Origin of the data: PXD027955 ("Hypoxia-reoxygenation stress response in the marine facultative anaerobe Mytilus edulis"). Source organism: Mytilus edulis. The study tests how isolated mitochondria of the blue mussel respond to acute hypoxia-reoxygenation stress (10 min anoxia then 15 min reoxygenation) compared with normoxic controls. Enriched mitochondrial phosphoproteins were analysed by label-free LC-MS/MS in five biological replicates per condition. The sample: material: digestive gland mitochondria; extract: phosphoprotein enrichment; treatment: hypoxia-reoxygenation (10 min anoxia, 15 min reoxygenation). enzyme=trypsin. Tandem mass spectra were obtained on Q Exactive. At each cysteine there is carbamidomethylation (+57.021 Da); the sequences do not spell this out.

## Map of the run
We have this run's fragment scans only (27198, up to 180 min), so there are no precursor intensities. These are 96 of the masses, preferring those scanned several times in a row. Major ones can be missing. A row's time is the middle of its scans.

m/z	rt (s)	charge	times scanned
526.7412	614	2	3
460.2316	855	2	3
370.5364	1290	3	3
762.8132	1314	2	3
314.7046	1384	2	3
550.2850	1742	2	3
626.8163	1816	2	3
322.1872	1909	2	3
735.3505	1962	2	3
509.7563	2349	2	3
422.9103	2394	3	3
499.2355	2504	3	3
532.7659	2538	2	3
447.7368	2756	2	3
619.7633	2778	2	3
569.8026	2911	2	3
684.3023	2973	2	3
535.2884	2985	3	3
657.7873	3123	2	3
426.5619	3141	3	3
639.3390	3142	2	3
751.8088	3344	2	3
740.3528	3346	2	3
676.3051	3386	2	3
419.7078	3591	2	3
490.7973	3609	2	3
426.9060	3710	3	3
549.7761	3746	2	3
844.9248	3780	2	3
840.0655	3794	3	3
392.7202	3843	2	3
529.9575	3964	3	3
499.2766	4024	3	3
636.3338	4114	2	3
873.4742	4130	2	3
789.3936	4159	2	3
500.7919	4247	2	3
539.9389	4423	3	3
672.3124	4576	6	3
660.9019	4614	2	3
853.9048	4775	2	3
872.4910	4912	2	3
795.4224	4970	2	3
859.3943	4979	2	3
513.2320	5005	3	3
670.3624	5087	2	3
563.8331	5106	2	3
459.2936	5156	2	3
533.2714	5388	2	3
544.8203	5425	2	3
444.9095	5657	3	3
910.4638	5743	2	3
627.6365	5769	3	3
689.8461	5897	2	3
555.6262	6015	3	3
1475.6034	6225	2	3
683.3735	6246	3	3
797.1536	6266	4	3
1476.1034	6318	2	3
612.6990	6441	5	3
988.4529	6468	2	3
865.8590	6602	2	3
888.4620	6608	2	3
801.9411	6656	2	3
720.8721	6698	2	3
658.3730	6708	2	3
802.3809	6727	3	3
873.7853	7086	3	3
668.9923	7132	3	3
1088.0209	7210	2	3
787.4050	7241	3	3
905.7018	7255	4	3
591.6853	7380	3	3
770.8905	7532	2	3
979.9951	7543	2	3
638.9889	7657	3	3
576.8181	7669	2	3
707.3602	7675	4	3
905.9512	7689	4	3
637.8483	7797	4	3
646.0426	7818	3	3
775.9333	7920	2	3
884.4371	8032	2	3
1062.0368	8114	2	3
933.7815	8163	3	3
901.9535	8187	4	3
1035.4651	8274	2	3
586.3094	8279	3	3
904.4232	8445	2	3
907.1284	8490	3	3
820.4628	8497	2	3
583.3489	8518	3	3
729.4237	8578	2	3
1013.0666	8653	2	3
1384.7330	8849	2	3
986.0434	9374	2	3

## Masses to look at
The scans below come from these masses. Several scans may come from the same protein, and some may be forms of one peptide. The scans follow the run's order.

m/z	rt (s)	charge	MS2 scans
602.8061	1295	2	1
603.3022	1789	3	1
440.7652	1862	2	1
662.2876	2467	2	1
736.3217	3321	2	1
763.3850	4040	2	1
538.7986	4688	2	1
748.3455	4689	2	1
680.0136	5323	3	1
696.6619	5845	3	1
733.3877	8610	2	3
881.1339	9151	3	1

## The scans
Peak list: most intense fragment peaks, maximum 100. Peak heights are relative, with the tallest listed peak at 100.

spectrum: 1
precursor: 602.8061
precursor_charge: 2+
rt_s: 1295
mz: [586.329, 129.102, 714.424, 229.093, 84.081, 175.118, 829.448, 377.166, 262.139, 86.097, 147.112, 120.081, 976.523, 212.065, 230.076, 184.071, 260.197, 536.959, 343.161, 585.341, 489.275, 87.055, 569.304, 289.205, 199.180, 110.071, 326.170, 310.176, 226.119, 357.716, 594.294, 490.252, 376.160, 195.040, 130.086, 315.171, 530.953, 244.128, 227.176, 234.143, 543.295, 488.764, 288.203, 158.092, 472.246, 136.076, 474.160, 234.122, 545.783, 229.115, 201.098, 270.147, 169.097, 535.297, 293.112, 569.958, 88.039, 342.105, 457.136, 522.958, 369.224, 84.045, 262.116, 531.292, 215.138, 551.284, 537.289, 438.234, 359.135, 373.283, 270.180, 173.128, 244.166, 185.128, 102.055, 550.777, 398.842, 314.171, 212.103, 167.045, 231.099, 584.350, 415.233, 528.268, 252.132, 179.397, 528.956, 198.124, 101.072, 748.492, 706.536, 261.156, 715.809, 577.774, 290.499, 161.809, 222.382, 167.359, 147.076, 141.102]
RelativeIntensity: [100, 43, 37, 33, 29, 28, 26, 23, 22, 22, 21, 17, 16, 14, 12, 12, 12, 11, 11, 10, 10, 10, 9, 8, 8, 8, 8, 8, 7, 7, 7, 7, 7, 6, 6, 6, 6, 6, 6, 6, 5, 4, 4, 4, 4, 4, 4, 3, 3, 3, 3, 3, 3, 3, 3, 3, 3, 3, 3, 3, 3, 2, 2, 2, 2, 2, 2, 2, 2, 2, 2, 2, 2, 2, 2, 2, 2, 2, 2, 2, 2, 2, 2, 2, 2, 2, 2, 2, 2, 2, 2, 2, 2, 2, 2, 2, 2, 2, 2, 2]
ID: NNFDKPNTVR - 99%
Source protein: Dermatopontin (MEDL_51546, A0A8S3U5T7)
Fragment ions:
imm. K-17	84.081
a1	87.055
imm. D	88.039
imm. F	120.081
y1-17	158.092
y1	175.118
a2	201.098
b2-17	212.065
int. PN	212.103
b2	229.093
int. NF-28	234.122
int. DK	244.128
int. NF	262.116
y6^2	357.716
b3-17	359.135
b3	376.160
y7^2	415.233
y4-17	472.246
b4-17	474.160
y8^2	488.764
y4	489.275
y9^2	545.783
y5-17	569.304
y5	586.329
precursor-17^2	594.294
y6	714.424
y7	829.448
y8	976.523

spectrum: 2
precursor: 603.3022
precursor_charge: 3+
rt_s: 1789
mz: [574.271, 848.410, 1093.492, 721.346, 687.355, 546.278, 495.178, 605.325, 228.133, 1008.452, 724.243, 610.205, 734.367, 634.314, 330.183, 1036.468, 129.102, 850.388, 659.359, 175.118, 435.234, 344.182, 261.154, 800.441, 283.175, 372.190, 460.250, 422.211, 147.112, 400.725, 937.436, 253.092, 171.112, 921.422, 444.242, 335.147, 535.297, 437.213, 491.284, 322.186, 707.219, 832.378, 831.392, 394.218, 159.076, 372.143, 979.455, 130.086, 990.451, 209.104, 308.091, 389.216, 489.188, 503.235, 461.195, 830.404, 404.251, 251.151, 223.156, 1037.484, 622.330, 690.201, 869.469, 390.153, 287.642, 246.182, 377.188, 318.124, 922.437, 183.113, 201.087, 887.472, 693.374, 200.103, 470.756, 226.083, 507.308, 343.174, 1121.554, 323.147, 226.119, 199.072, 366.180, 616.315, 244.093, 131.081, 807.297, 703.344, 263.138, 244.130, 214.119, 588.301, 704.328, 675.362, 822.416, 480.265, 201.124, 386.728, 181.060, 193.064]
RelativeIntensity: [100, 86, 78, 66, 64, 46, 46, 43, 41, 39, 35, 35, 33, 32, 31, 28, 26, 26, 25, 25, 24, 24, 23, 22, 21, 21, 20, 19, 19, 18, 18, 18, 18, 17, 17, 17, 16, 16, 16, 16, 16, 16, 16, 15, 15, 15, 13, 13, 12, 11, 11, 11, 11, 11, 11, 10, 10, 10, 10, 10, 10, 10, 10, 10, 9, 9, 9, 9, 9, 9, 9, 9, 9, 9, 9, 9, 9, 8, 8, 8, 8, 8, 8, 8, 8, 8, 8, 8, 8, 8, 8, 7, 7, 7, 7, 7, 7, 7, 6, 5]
ID: LAHDHILSAESSSAQNK - 99%
Source protein: RAB8A (MEDL_5501, A0A8S3Q4M6)
Fragment ions:
y1-18	129.102
y1-17	130.086
y2^2	131.081
y1	147.112
y2-17	244.130
y2	261.154
b5^2	287.642
b3	322.186
b6^2	344.182
y3-17	372.190
y3	389.216
int. HDH	390.153
b7^2	400.725
b8-18^2	435.234
b4	437.213
b8^2	444.242
y4	460.250
b9-18^2	470.756
int. HDHI	503.235
a5	546.278
b5	574.271
y6	634.314
a6	659.359
b6	687.355
y7-18	703.344
y7-17	704.328
y7	721.346
b7	800.441
b16^2	831.392
y8-18	832.378
y8	850.388
b8-18	869.469
b8	887.472
y9	921.422
y10-18	990.451
y10	1008.452
y11	1121.554

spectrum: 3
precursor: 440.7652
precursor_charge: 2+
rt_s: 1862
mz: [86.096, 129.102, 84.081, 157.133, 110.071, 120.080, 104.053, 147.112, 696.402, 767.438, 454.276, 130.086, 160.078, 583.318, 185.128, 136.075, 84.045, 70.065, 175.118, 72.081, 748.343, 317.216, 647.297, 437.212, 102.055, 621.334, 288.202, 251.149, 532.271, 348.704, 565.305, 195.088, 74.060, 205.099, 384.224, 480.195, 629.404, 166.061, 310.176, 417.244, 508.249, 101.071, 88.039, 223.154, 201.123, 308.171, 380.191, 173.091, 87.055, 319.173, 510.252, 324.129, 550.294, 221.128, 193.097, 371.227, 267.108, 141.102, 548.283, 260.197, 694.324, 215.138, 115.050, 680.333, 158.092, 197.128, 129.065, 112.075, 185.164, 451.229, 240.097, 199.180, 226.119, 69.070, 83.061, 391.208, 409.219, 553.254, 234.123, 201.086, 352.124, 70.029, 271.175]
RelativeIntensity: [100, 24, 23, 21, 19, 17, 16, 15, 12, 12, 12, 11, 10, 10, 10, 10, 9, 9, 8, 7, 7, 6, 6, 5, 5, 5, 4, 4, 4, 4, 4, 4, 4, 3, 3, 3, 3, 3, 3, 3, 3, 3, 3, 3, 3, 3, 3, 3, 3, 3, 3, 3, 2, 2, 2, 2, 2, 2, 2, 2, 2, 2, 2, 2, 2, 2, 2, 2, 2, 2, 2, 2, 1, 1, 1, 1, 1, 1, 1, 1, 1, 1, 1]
ID: LAIEHGIK - 99%
Source protein: RAB8A (MEDL_5501, A0A8S3Q4M6)
Fragment ions:
imm. E-18	84.045
imm. K-17	84.081
imm. L/I	86.096
imm. E	102.055
imm. H	110.071
y1-18	129.102
y1-17	130.086
y1	147.112
a2	157.133
b2	185.128
int. HG	195.088
y2	260.197
int. EH	267.108
int. HGI	308.171
y3	317.216
int. EHG	324.129
y6^2	348.704
int. IEH	380.191
y7^2	384.224
int. IEHG	437.212
int. AIEH	451.229
y4	454.276
y5-18	565.305
y5	583.318
b6	621.334
y6	696.402
y7	767.438

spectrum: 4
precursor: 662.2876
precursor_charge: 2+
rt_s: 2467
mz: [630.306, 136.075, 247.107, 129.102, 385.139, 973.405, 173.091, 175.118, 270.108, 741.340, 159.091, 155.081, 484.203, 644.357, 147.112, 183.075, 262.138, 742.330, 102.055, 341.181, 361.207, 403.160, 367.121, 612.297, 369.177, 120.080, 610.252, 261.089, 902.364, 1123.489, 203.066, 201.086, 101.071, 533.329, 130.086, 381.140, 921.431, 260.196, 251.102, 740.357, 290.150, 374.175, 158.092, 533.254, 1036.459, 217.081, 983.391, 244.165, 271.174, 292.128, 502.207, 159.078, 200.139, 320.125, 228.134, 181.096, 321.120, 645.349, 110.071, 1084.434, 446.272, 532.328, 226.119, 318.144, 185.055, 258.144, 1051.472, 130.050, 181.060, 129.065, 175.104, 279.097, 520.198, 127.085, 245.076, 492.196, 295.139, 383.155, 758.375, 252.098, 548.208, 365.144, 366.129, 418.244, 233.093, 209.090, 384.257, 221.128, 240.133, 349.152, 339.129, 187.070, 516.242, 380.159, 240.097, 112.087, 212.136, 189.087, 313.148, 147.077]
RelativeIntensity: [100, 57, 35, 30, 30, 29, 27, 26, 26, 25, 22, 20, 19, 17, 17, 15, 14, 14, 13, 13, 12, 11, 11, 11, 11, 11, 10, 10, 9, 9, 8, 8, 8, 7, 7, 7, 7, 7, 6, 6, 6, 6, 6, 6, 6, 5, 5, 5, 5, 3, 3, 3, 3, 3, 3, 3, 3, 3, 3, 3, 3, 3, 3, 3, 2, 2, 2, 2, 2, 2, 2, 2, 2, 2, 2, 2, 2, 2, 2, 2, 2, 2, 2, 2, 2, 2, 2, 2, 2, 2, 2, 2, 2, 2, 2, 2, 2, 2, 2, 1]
ID: EASDYQPGDVDK - 99%
Source protein: F-actin-capping protein subunit alpha (MEDL_67279, A0A8S3VLQ5)
Fragment ions:
imm. Q	101.071
a1	102.055
int. PG-28	127.085
y1-18	129.102
y1-17	130.086
imm. Y	136.075
y1	147.112
int. PG	155.081
a2	173.091
b2-18	183.075
int. SD-18	185.055
b2	201.086
int. SD	203.066
int. QP	226.119
int. DY-28	251.102
y2	262.138
b3-18	270.108
int. DY	279.097
int. YQ	292.128
y3	361.207
int. SDY	366.129
int. PGDV	369.177
int. PGDVD	484.203
y5	533.254
y6-18	612.297
y6	630.306
y7-18	740.357
y7-17	741.340
y8	921.431
y9	1036.459
y10	1123.489

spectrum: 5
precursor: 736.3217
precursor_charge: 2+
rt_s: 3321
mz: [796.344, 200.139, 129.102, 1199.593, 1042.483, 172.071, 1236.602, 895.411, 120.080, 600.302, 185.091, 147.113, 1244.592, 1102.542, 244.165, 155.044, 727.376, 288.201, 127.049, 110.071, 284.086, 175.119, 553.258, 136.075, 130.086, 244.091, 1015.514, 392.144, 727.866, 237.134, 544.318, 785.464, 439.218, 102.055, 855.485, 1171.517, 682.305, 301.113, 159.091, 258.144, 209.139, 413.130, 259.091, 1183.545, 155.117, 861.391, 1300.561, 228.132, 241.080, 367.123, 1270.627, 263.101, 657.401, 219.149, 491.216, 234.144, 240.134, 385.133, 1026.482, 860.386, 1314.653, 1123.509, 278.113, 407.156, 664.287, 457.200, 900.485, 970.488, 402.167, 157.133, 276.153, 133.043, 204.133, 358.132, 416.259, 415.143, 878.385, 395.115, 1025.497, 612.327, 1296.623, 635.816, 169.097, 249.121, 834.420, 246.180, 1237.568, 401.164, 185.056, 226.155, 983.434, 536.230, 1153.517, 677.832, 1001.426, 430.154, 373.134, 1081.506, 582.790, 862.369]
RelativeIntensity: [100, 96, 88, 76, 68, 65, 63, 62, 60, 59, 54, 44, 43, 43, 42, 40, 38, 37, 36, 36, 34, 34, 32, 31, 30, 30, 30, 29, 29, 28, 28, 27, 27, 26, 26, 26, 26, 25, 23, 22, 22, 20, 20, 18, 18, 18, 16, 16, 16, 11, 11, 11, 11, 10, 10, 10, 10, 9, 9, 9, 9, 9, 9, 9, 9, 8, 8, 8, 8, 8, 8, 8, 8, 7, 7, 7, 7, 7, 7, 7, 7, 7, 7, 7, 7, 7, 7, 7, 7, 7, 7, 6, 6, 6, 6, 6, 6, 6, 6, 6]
ID: GNEEFVNENYEK - 99%
Source protein: SUGT1 (MEDL_30194, A0A8S3S513)
Fragment ions:
imm. E	102.055
imm. F	120.080
y1-18	129.102
y1-17	130.086
imm. Y	136.075
y1	147.113
b2-17	155.044
b2	172.071
y2-18	258.144
y2	276.153
b3-17	284.086
b3	301.113
int. NEN	358.132
int. NEE	373.134
int. ENY	407.156
b4-17	413.130
b4	430.154
y3	439.218
int. VNEN	457.200
y4-17	536.230
y4	553.258
y5-18	664.287
y5	682.305
y6	796.344
y7-17	878.385
y7	895.411
y8	1042.483
y9-18	1153.517
y9	1171.517
y10	1300.561

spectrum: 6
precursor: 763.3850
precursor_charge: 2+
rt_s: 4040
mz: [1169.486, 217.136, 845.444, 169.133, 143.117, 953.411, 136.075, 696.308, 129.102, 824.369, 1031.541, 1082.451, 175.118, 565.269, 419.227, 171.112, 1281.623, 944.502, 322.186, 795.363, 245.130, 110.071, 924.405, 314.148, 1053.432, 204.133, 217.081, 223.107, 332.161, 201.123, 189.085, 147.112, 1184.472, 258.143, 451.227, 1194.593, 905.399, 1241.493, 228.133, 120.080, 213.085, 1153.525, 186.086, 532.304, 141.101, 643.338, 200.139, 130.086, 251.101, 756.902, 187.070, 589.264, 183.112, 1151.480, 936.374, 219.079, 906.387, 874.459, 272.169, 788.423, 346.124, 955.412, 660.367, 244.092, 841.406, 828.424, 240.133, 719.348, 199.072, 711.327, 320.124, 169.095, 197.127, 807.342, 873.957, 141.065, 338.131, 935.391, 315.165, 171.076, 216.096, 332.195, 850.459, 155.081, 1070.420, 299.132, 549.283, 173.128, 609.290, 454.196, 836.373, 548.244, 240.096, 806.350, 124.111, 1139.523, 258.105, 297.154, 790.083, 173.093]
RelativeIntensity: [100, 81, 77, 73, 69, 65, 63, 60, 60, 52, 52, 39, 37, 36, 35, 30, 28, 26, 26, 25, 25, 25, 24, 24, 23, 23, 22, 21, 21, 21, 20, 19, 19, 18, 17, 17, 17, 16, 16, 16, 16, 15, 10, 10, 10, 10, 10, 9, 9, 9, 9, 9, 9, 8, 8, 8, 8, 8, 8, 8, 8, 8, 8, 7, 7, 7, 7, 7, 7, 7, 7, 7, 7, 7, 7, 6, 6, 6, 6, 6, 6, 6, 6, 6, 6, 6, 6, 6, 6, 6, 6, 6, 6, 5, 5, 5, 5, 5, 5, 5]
ID: IMSYSVGQQLSQGK - 99%
Source protein: F-actin-capping protein subunit alpha (MEDL_67279, A0A8S3VLQ5)
Fragment ions:
y1-18	129.102
y1-17	130.086
imm. Y	136.075
y1	147.112
y2	204.133
a2	217.136
b2	245.130
b3-18	314.148
y3-17	315.165
int. SYS-18	320.124
b3	332.161
y3	332.195
int. SYS	338.131
y4	419.227
y5	532.304
y6-17	643.338
y6	660.367
y7	788.423
y8-17	828.424
y8	845.444
y9	944.502
y10	1031.541
b11	1194.593
y12	1281.623

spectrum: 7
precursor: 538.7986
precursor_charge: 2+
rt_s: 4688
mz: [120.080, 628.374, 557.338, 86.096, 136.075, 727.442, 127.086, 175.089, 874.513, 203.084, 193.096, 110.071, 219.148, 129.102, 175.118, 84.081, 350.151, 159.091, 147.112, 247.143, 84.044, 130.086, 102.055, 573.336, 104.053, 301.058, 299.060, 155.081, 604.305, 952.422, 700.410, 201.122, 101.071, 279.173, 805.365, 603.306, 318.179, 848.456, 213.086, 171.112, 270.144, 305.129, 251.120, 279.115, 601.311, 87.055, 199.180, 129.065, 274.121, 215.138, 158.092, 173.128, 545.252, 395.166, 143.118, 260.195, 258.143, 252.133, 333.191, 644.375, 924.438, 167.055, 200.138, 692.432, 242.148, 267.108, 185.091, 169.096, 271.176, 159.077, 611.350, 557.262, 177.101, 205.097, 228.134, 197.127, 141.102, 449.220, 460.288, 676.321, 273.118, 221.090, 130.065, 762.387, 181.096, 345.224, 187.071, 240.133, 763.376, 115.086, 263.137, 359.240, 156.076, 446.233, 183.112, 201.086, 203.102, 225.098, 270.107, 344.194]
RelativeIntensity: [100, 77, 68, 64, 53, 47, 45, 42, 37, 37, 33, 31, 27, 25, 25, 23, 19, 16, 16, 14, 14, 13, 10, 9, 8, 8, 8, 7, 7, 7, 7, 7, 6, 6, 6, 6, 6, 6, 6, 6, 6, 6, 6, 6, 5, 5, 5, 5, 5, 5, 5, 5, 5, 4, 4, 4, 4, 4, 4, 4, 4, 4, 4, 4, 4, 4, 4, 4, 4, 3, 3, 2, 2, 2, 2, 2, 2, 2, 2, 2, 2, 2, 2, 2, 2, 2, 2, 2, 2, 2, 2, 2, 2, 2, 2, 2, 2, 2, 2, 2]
ID: AMFVAPTALR - 99%
Source protein: Acyl-CoA synthetase short-chain family member 3, mitochondrial (MEDL_46943, A0A8S3TLE0)
Fragment ions:
imm. L/I	86.096
imm. M	104.053
imm. F	120.080
int. AP-28	141.102
int. VA-28	143.118
y1-17	158.092
int. AP	169.096
int. VA	171.112
a2	175.089
y1	175.118
b2	203.084
int. FV-28	219.148
int. FV	247.143
int. MF-28	251.120
int. APT-18	252.133
int. APT	270.144
y2-17	271.176
int. MF	279.115
y5^2	279.173
int. FVA	318.179
b3	350.151
y3	359.240
b4	449.220
y4	460.288
y5	557.338
y6-17	611.350
y6	628.374
y7	727.442
y8	874.513

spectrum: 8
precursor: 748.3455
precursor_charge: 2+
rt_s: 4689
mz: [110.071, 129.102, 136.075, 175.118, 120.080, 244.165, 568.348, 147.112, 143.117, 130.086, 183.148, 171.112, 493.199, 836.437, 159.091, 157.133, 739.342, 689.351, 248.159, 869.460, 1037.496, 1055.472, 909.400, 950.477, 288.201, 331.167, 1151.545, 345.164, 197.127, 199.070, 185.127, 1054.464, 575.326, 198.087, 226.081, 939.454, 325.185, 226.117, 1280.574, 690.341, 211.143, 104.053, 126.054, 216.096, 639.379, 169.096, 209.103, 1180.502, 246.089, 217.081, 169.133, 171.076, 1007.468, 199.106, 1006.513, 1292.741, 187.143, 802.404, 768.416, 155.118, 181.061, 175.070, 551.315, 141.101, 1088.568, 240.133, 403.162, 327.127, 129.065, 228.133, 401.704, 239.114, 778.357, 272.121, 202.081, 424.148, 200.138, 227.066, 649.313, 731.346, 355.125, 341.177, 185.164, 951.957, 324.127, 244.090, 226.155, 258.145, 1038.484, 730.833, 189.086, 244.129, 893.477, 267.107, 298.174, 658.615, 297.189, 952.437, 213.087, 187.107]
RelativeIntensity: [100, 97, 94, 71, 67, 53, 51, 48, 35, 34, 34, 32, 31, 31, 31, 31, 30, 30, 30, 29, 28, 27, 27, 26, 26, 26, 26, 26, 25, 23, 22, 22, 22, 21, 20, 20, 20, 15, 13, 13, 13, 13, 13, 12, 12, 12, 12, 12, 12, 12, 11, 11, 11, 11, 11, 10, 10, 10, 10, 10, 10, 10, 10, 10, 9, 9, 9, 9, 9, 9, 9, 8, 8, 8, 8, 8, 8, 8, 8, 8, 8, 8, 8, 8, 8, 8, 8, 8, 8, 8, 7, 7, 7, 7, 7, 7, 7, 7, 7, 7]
ID: QSENSNFNTWIR - 99%
Source protein: SUGT1 (MEDL_30194, A0A8S3S513)
Fragment ions:
imm. F	120.080
imm. W	159.091
y1	175.118
b2-18	198.087
b2-17	199.070
b2	216.096
y2	288.201
b3-18	327.127
y4	575.326
precursor-18^2	739.342
y6	836.437
y7	950.477
y8	1037.496
y9	1151.545

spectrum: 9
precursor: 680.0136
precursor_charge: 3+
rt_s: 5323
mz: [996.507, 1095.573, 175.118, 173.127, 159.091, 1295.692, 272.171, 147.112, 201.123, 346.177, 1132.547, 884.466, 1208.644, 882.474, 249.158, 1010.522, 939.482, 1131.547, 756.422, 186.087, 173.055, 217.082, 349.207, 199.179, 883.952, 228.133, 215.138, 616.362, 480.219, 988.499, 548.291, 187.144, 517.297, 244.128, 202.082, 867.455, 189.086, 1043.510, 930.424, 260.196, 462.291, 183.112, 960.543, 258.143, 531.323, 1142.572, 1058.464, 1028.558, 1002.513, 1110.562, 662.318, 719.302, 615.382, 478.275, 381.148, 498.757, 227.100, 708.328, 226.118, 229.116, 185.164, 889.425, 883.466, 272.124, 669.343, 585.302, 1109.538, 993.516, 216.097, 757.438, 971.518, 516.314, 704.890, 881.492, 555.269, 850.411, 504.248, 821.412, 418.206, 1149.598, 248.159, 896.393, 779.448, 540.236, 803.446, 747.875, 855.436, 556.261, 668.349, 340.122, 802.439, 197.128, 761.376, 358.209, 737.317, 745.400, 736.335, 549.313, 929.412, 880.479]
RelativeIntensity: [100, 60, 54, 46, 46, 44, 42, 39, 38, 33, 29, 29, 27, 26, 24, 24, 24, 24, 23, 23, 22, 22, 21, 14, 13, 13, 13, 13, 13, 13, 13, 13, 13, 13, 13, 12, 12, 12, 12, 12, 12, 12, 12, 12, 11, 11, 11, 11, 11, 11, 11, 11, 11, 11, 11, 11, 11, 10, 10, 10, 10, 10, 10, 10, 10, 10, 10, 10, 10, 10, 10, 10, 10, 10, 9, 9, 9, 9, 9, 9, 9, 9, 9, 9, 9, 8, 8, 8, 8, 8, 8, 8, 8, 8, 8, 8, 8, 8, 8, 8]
ID: DGVGDGQLSIVGGHEVEQLK picked at isotope +1 - 90%; or DGVGDGQ[+0.9840]LSIVGGHEVEQLK - 5%
Source protein: AUB (MEDL_57612, A0A8S3UTC8)
Fragment ions for the first candidate:
y1	147.112
b2	173.055
a3	244.128
y2	260.196
b3	272.124
int. GGHE	381.148
y9^2	498.757
y4	517.297
y10^2	548.291
y5	616.362
y13^2	704.890
y6	745.400
y7	882.474
b18^2	889.425
y8	939.482
y9	996.507
y10	1095.573
y12	1295.692

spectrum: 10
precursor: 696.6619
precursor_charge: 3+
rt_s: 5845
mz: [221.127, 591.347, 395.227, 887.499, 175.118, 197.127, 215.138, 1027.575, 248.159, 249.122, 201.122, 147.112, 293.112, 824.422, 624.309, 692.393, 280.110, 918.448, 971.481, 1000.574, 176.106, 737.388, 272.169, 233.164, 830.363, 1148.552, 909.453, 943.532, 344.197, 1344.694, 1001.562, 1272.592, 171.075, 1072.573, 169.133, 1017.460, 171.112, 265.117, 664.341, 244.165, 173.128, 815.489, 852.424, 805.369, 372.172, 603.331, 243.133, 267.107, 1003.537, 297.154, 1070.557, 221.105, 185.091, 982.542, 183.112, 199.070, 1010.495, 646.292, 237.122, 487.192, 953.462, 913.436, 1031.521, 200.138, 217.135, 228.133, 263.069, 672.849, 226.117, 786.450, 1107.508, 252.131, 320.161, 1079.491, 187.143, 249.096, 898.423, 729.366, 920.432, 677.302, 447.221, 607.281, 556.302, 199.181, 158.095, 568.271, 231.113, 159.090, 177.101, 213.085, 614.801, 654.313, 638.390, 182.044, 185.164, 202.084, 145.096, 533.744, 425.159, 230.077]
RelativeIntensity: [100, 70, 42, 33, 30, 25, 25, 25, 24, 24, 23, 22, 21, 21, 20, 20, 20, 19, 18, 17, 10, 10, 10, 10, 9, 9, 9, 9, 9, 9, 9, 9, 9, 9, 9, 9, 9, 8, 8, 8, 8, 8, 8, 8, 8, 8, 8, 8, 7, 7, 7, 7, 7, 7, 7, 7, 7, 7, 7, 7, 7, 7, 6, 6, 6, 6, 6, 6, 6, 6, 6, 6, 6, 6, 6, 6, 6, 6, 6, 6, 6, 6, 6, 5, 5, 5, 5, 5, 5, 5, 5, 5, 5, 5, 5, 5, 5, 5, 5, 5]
ID: TFTLEHSFDTGCTPVFTK - 99%
Source protein: EMC10 (MEDL_45304, A0A8S3TSL2)
Fragment ions:
y1	147.112
a2	221.127
b2-18	231.113
y2	248.159
b2	249.122
int. PVF	344.197
y3	395.227
int. HSFD	487.192
y5	591.347
y6	692.393
y7	852.424
y8	909.453
y16^2	920.432
y9	1010.495
y10-18	1107.508
y11	1272.592

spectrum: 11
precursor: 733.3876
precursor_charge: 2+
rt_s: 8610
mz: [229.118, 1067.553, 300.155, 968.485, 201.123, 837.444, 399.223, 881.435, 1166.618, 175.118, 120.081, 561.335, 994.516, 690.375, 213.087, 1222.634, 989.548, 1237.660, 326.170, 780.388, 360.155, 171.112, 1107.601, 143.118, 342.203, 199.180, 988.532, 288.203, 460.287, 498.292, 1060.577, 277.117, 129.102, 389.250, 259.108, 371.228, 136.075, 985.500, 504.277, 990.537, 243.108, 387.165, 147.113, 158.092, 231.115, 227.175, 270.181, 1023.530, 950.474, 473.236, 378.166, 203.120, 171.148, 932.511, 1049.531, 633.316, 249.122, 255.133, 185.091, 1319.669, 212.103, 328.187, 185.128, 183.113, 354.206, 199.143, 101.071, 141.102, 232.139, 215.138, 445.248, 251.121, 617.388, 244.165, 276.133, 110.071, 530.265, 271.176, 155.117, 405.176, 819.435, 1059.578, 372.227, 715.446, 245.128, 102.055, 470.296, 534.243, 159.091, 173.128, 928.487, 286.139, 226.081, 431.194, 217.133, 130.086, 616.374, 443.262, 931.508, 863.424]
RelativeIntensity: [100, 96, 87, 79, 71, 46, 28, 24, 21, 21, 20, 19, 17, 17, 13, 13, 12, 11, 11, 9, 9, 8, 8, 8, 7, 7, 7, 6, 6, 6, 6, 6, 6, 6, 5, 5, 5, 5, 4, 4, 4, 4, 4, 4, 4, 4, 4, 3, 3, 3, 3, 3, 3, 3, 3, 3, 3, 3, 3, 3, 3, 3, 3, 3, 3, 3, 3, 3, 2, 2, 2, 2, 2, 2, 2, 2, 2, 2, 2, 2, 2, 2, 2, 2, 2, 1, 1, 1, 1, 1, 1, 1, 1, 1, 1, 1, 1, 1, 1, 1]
ID: unidentified

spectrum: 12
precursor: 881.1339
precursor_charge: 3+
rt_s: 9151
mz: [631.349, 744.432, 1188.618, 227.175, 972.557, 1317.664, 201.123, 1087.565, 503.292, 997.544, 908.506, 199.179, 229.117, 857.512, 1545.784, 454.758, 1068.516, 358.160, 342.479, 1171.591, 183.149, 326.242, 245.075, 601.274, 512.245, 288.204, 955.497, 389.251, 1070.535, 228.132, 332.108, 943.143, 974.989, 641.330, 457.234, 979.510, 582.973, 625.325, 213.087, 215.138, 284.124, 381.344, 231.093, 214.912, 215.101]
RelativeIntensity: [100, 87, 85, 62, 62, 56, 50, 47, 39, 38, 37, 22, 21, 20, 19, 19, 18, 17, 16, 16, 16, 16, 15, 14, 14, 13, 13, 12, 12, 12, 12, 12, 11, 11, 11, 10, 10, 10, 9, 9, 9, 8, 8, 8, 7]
ID: ILVLDEATAAVDLETDDLIQNTIR - 99%
Source protein: ABC-type glutathione-S-conjugate transporter (MEDL_58166, A0A8S3UJ88)
Fragment ions:
a2	199.179
int. LD-28	201.123
int. VD	215.101
int. TI	215.138
b2	227.175
int. LD	229.117
int. DE	245.075
y2	288.204
b3	326.242
int. TDD	332.108
int. LDE	358.160
y3	389.251
y4	503.292
y5	631.349
y6	744.432
y7	857.512
b9-18	908.506
y8	972.557
b10	997.544
y9-17	1070.535
y9	1087.565
y10-17	1171.591
y10	1188.618
y11	1317.664
y13	1545.784

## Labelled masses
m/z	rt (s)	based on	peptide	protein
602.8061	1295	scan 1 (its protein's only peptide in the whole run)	NNFDKPNTVR	Dermatopontin (A0A8S3U5T7) (rests on one peptide)
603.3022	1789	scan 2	LAHDHILSAESSSAQNK	RAB8A (A0A8S3Q4M6)
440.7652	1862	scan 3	LAIEHGIK	RAB8A (A0A8S3Q4M6)
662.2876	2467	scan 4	EASDYQPGDVDK	F-actin-capping protein subunit alpha (A0A8S3VLQ5)
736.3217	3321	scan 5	GNEEFVNENYEK	SUGT1 (A0A8S3S513)
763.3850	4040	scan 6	IMSYSVGQQLSQGK	F-actin-capping protein subunit alpha (A0A8S3VLQ5)
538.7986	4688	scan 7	AMFVAPTALR	Acyl-CoA synthetase short-chain family member 3, mitochondrial (A0A8S3TLE0)
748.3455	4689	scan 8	QSENSNFNTWIR	SUGT1 (A0A8S3S513)
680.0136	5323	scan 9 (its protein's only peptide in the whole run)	DGVGDGQLSIVGGHEVEQLK picked at isotope +1	AUB (A0A8S3UTC8) (rests on one peptide)
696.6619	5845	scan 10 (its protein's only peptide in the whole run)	TFTLEHSFDTGCTPVFTK	EMC10 (A0A8S3TSL2) (rests on one peptide)
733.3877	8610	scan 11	unknown	-
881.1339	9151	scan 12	ILVLDEATAAVDLETDDLIQNTIR	ABC-type glutathione-S-conjugate transporter (A0A8S3UJ88)

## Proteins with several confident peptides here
- Scans 2 and 3: 2 peptides of RAB8A (MEDL_5501, A0A8S3Q4M6). These scans cover residues 139-146 and 177-193 of its 212 residues.
- Scans 4 and 6: 2 peptides of F-actin-capping protein subunit alpha (MEDL_67279, A0A8S3VLQ5). These scans cover residues 104-115 and 276-289 of its 290 residues.
- Scans 5 and 8: 2 peptides of SUGT1 (MEDL_30194, A0A8S3S513). These scans cover residues 9-20 and 109-120 of its 359 residues.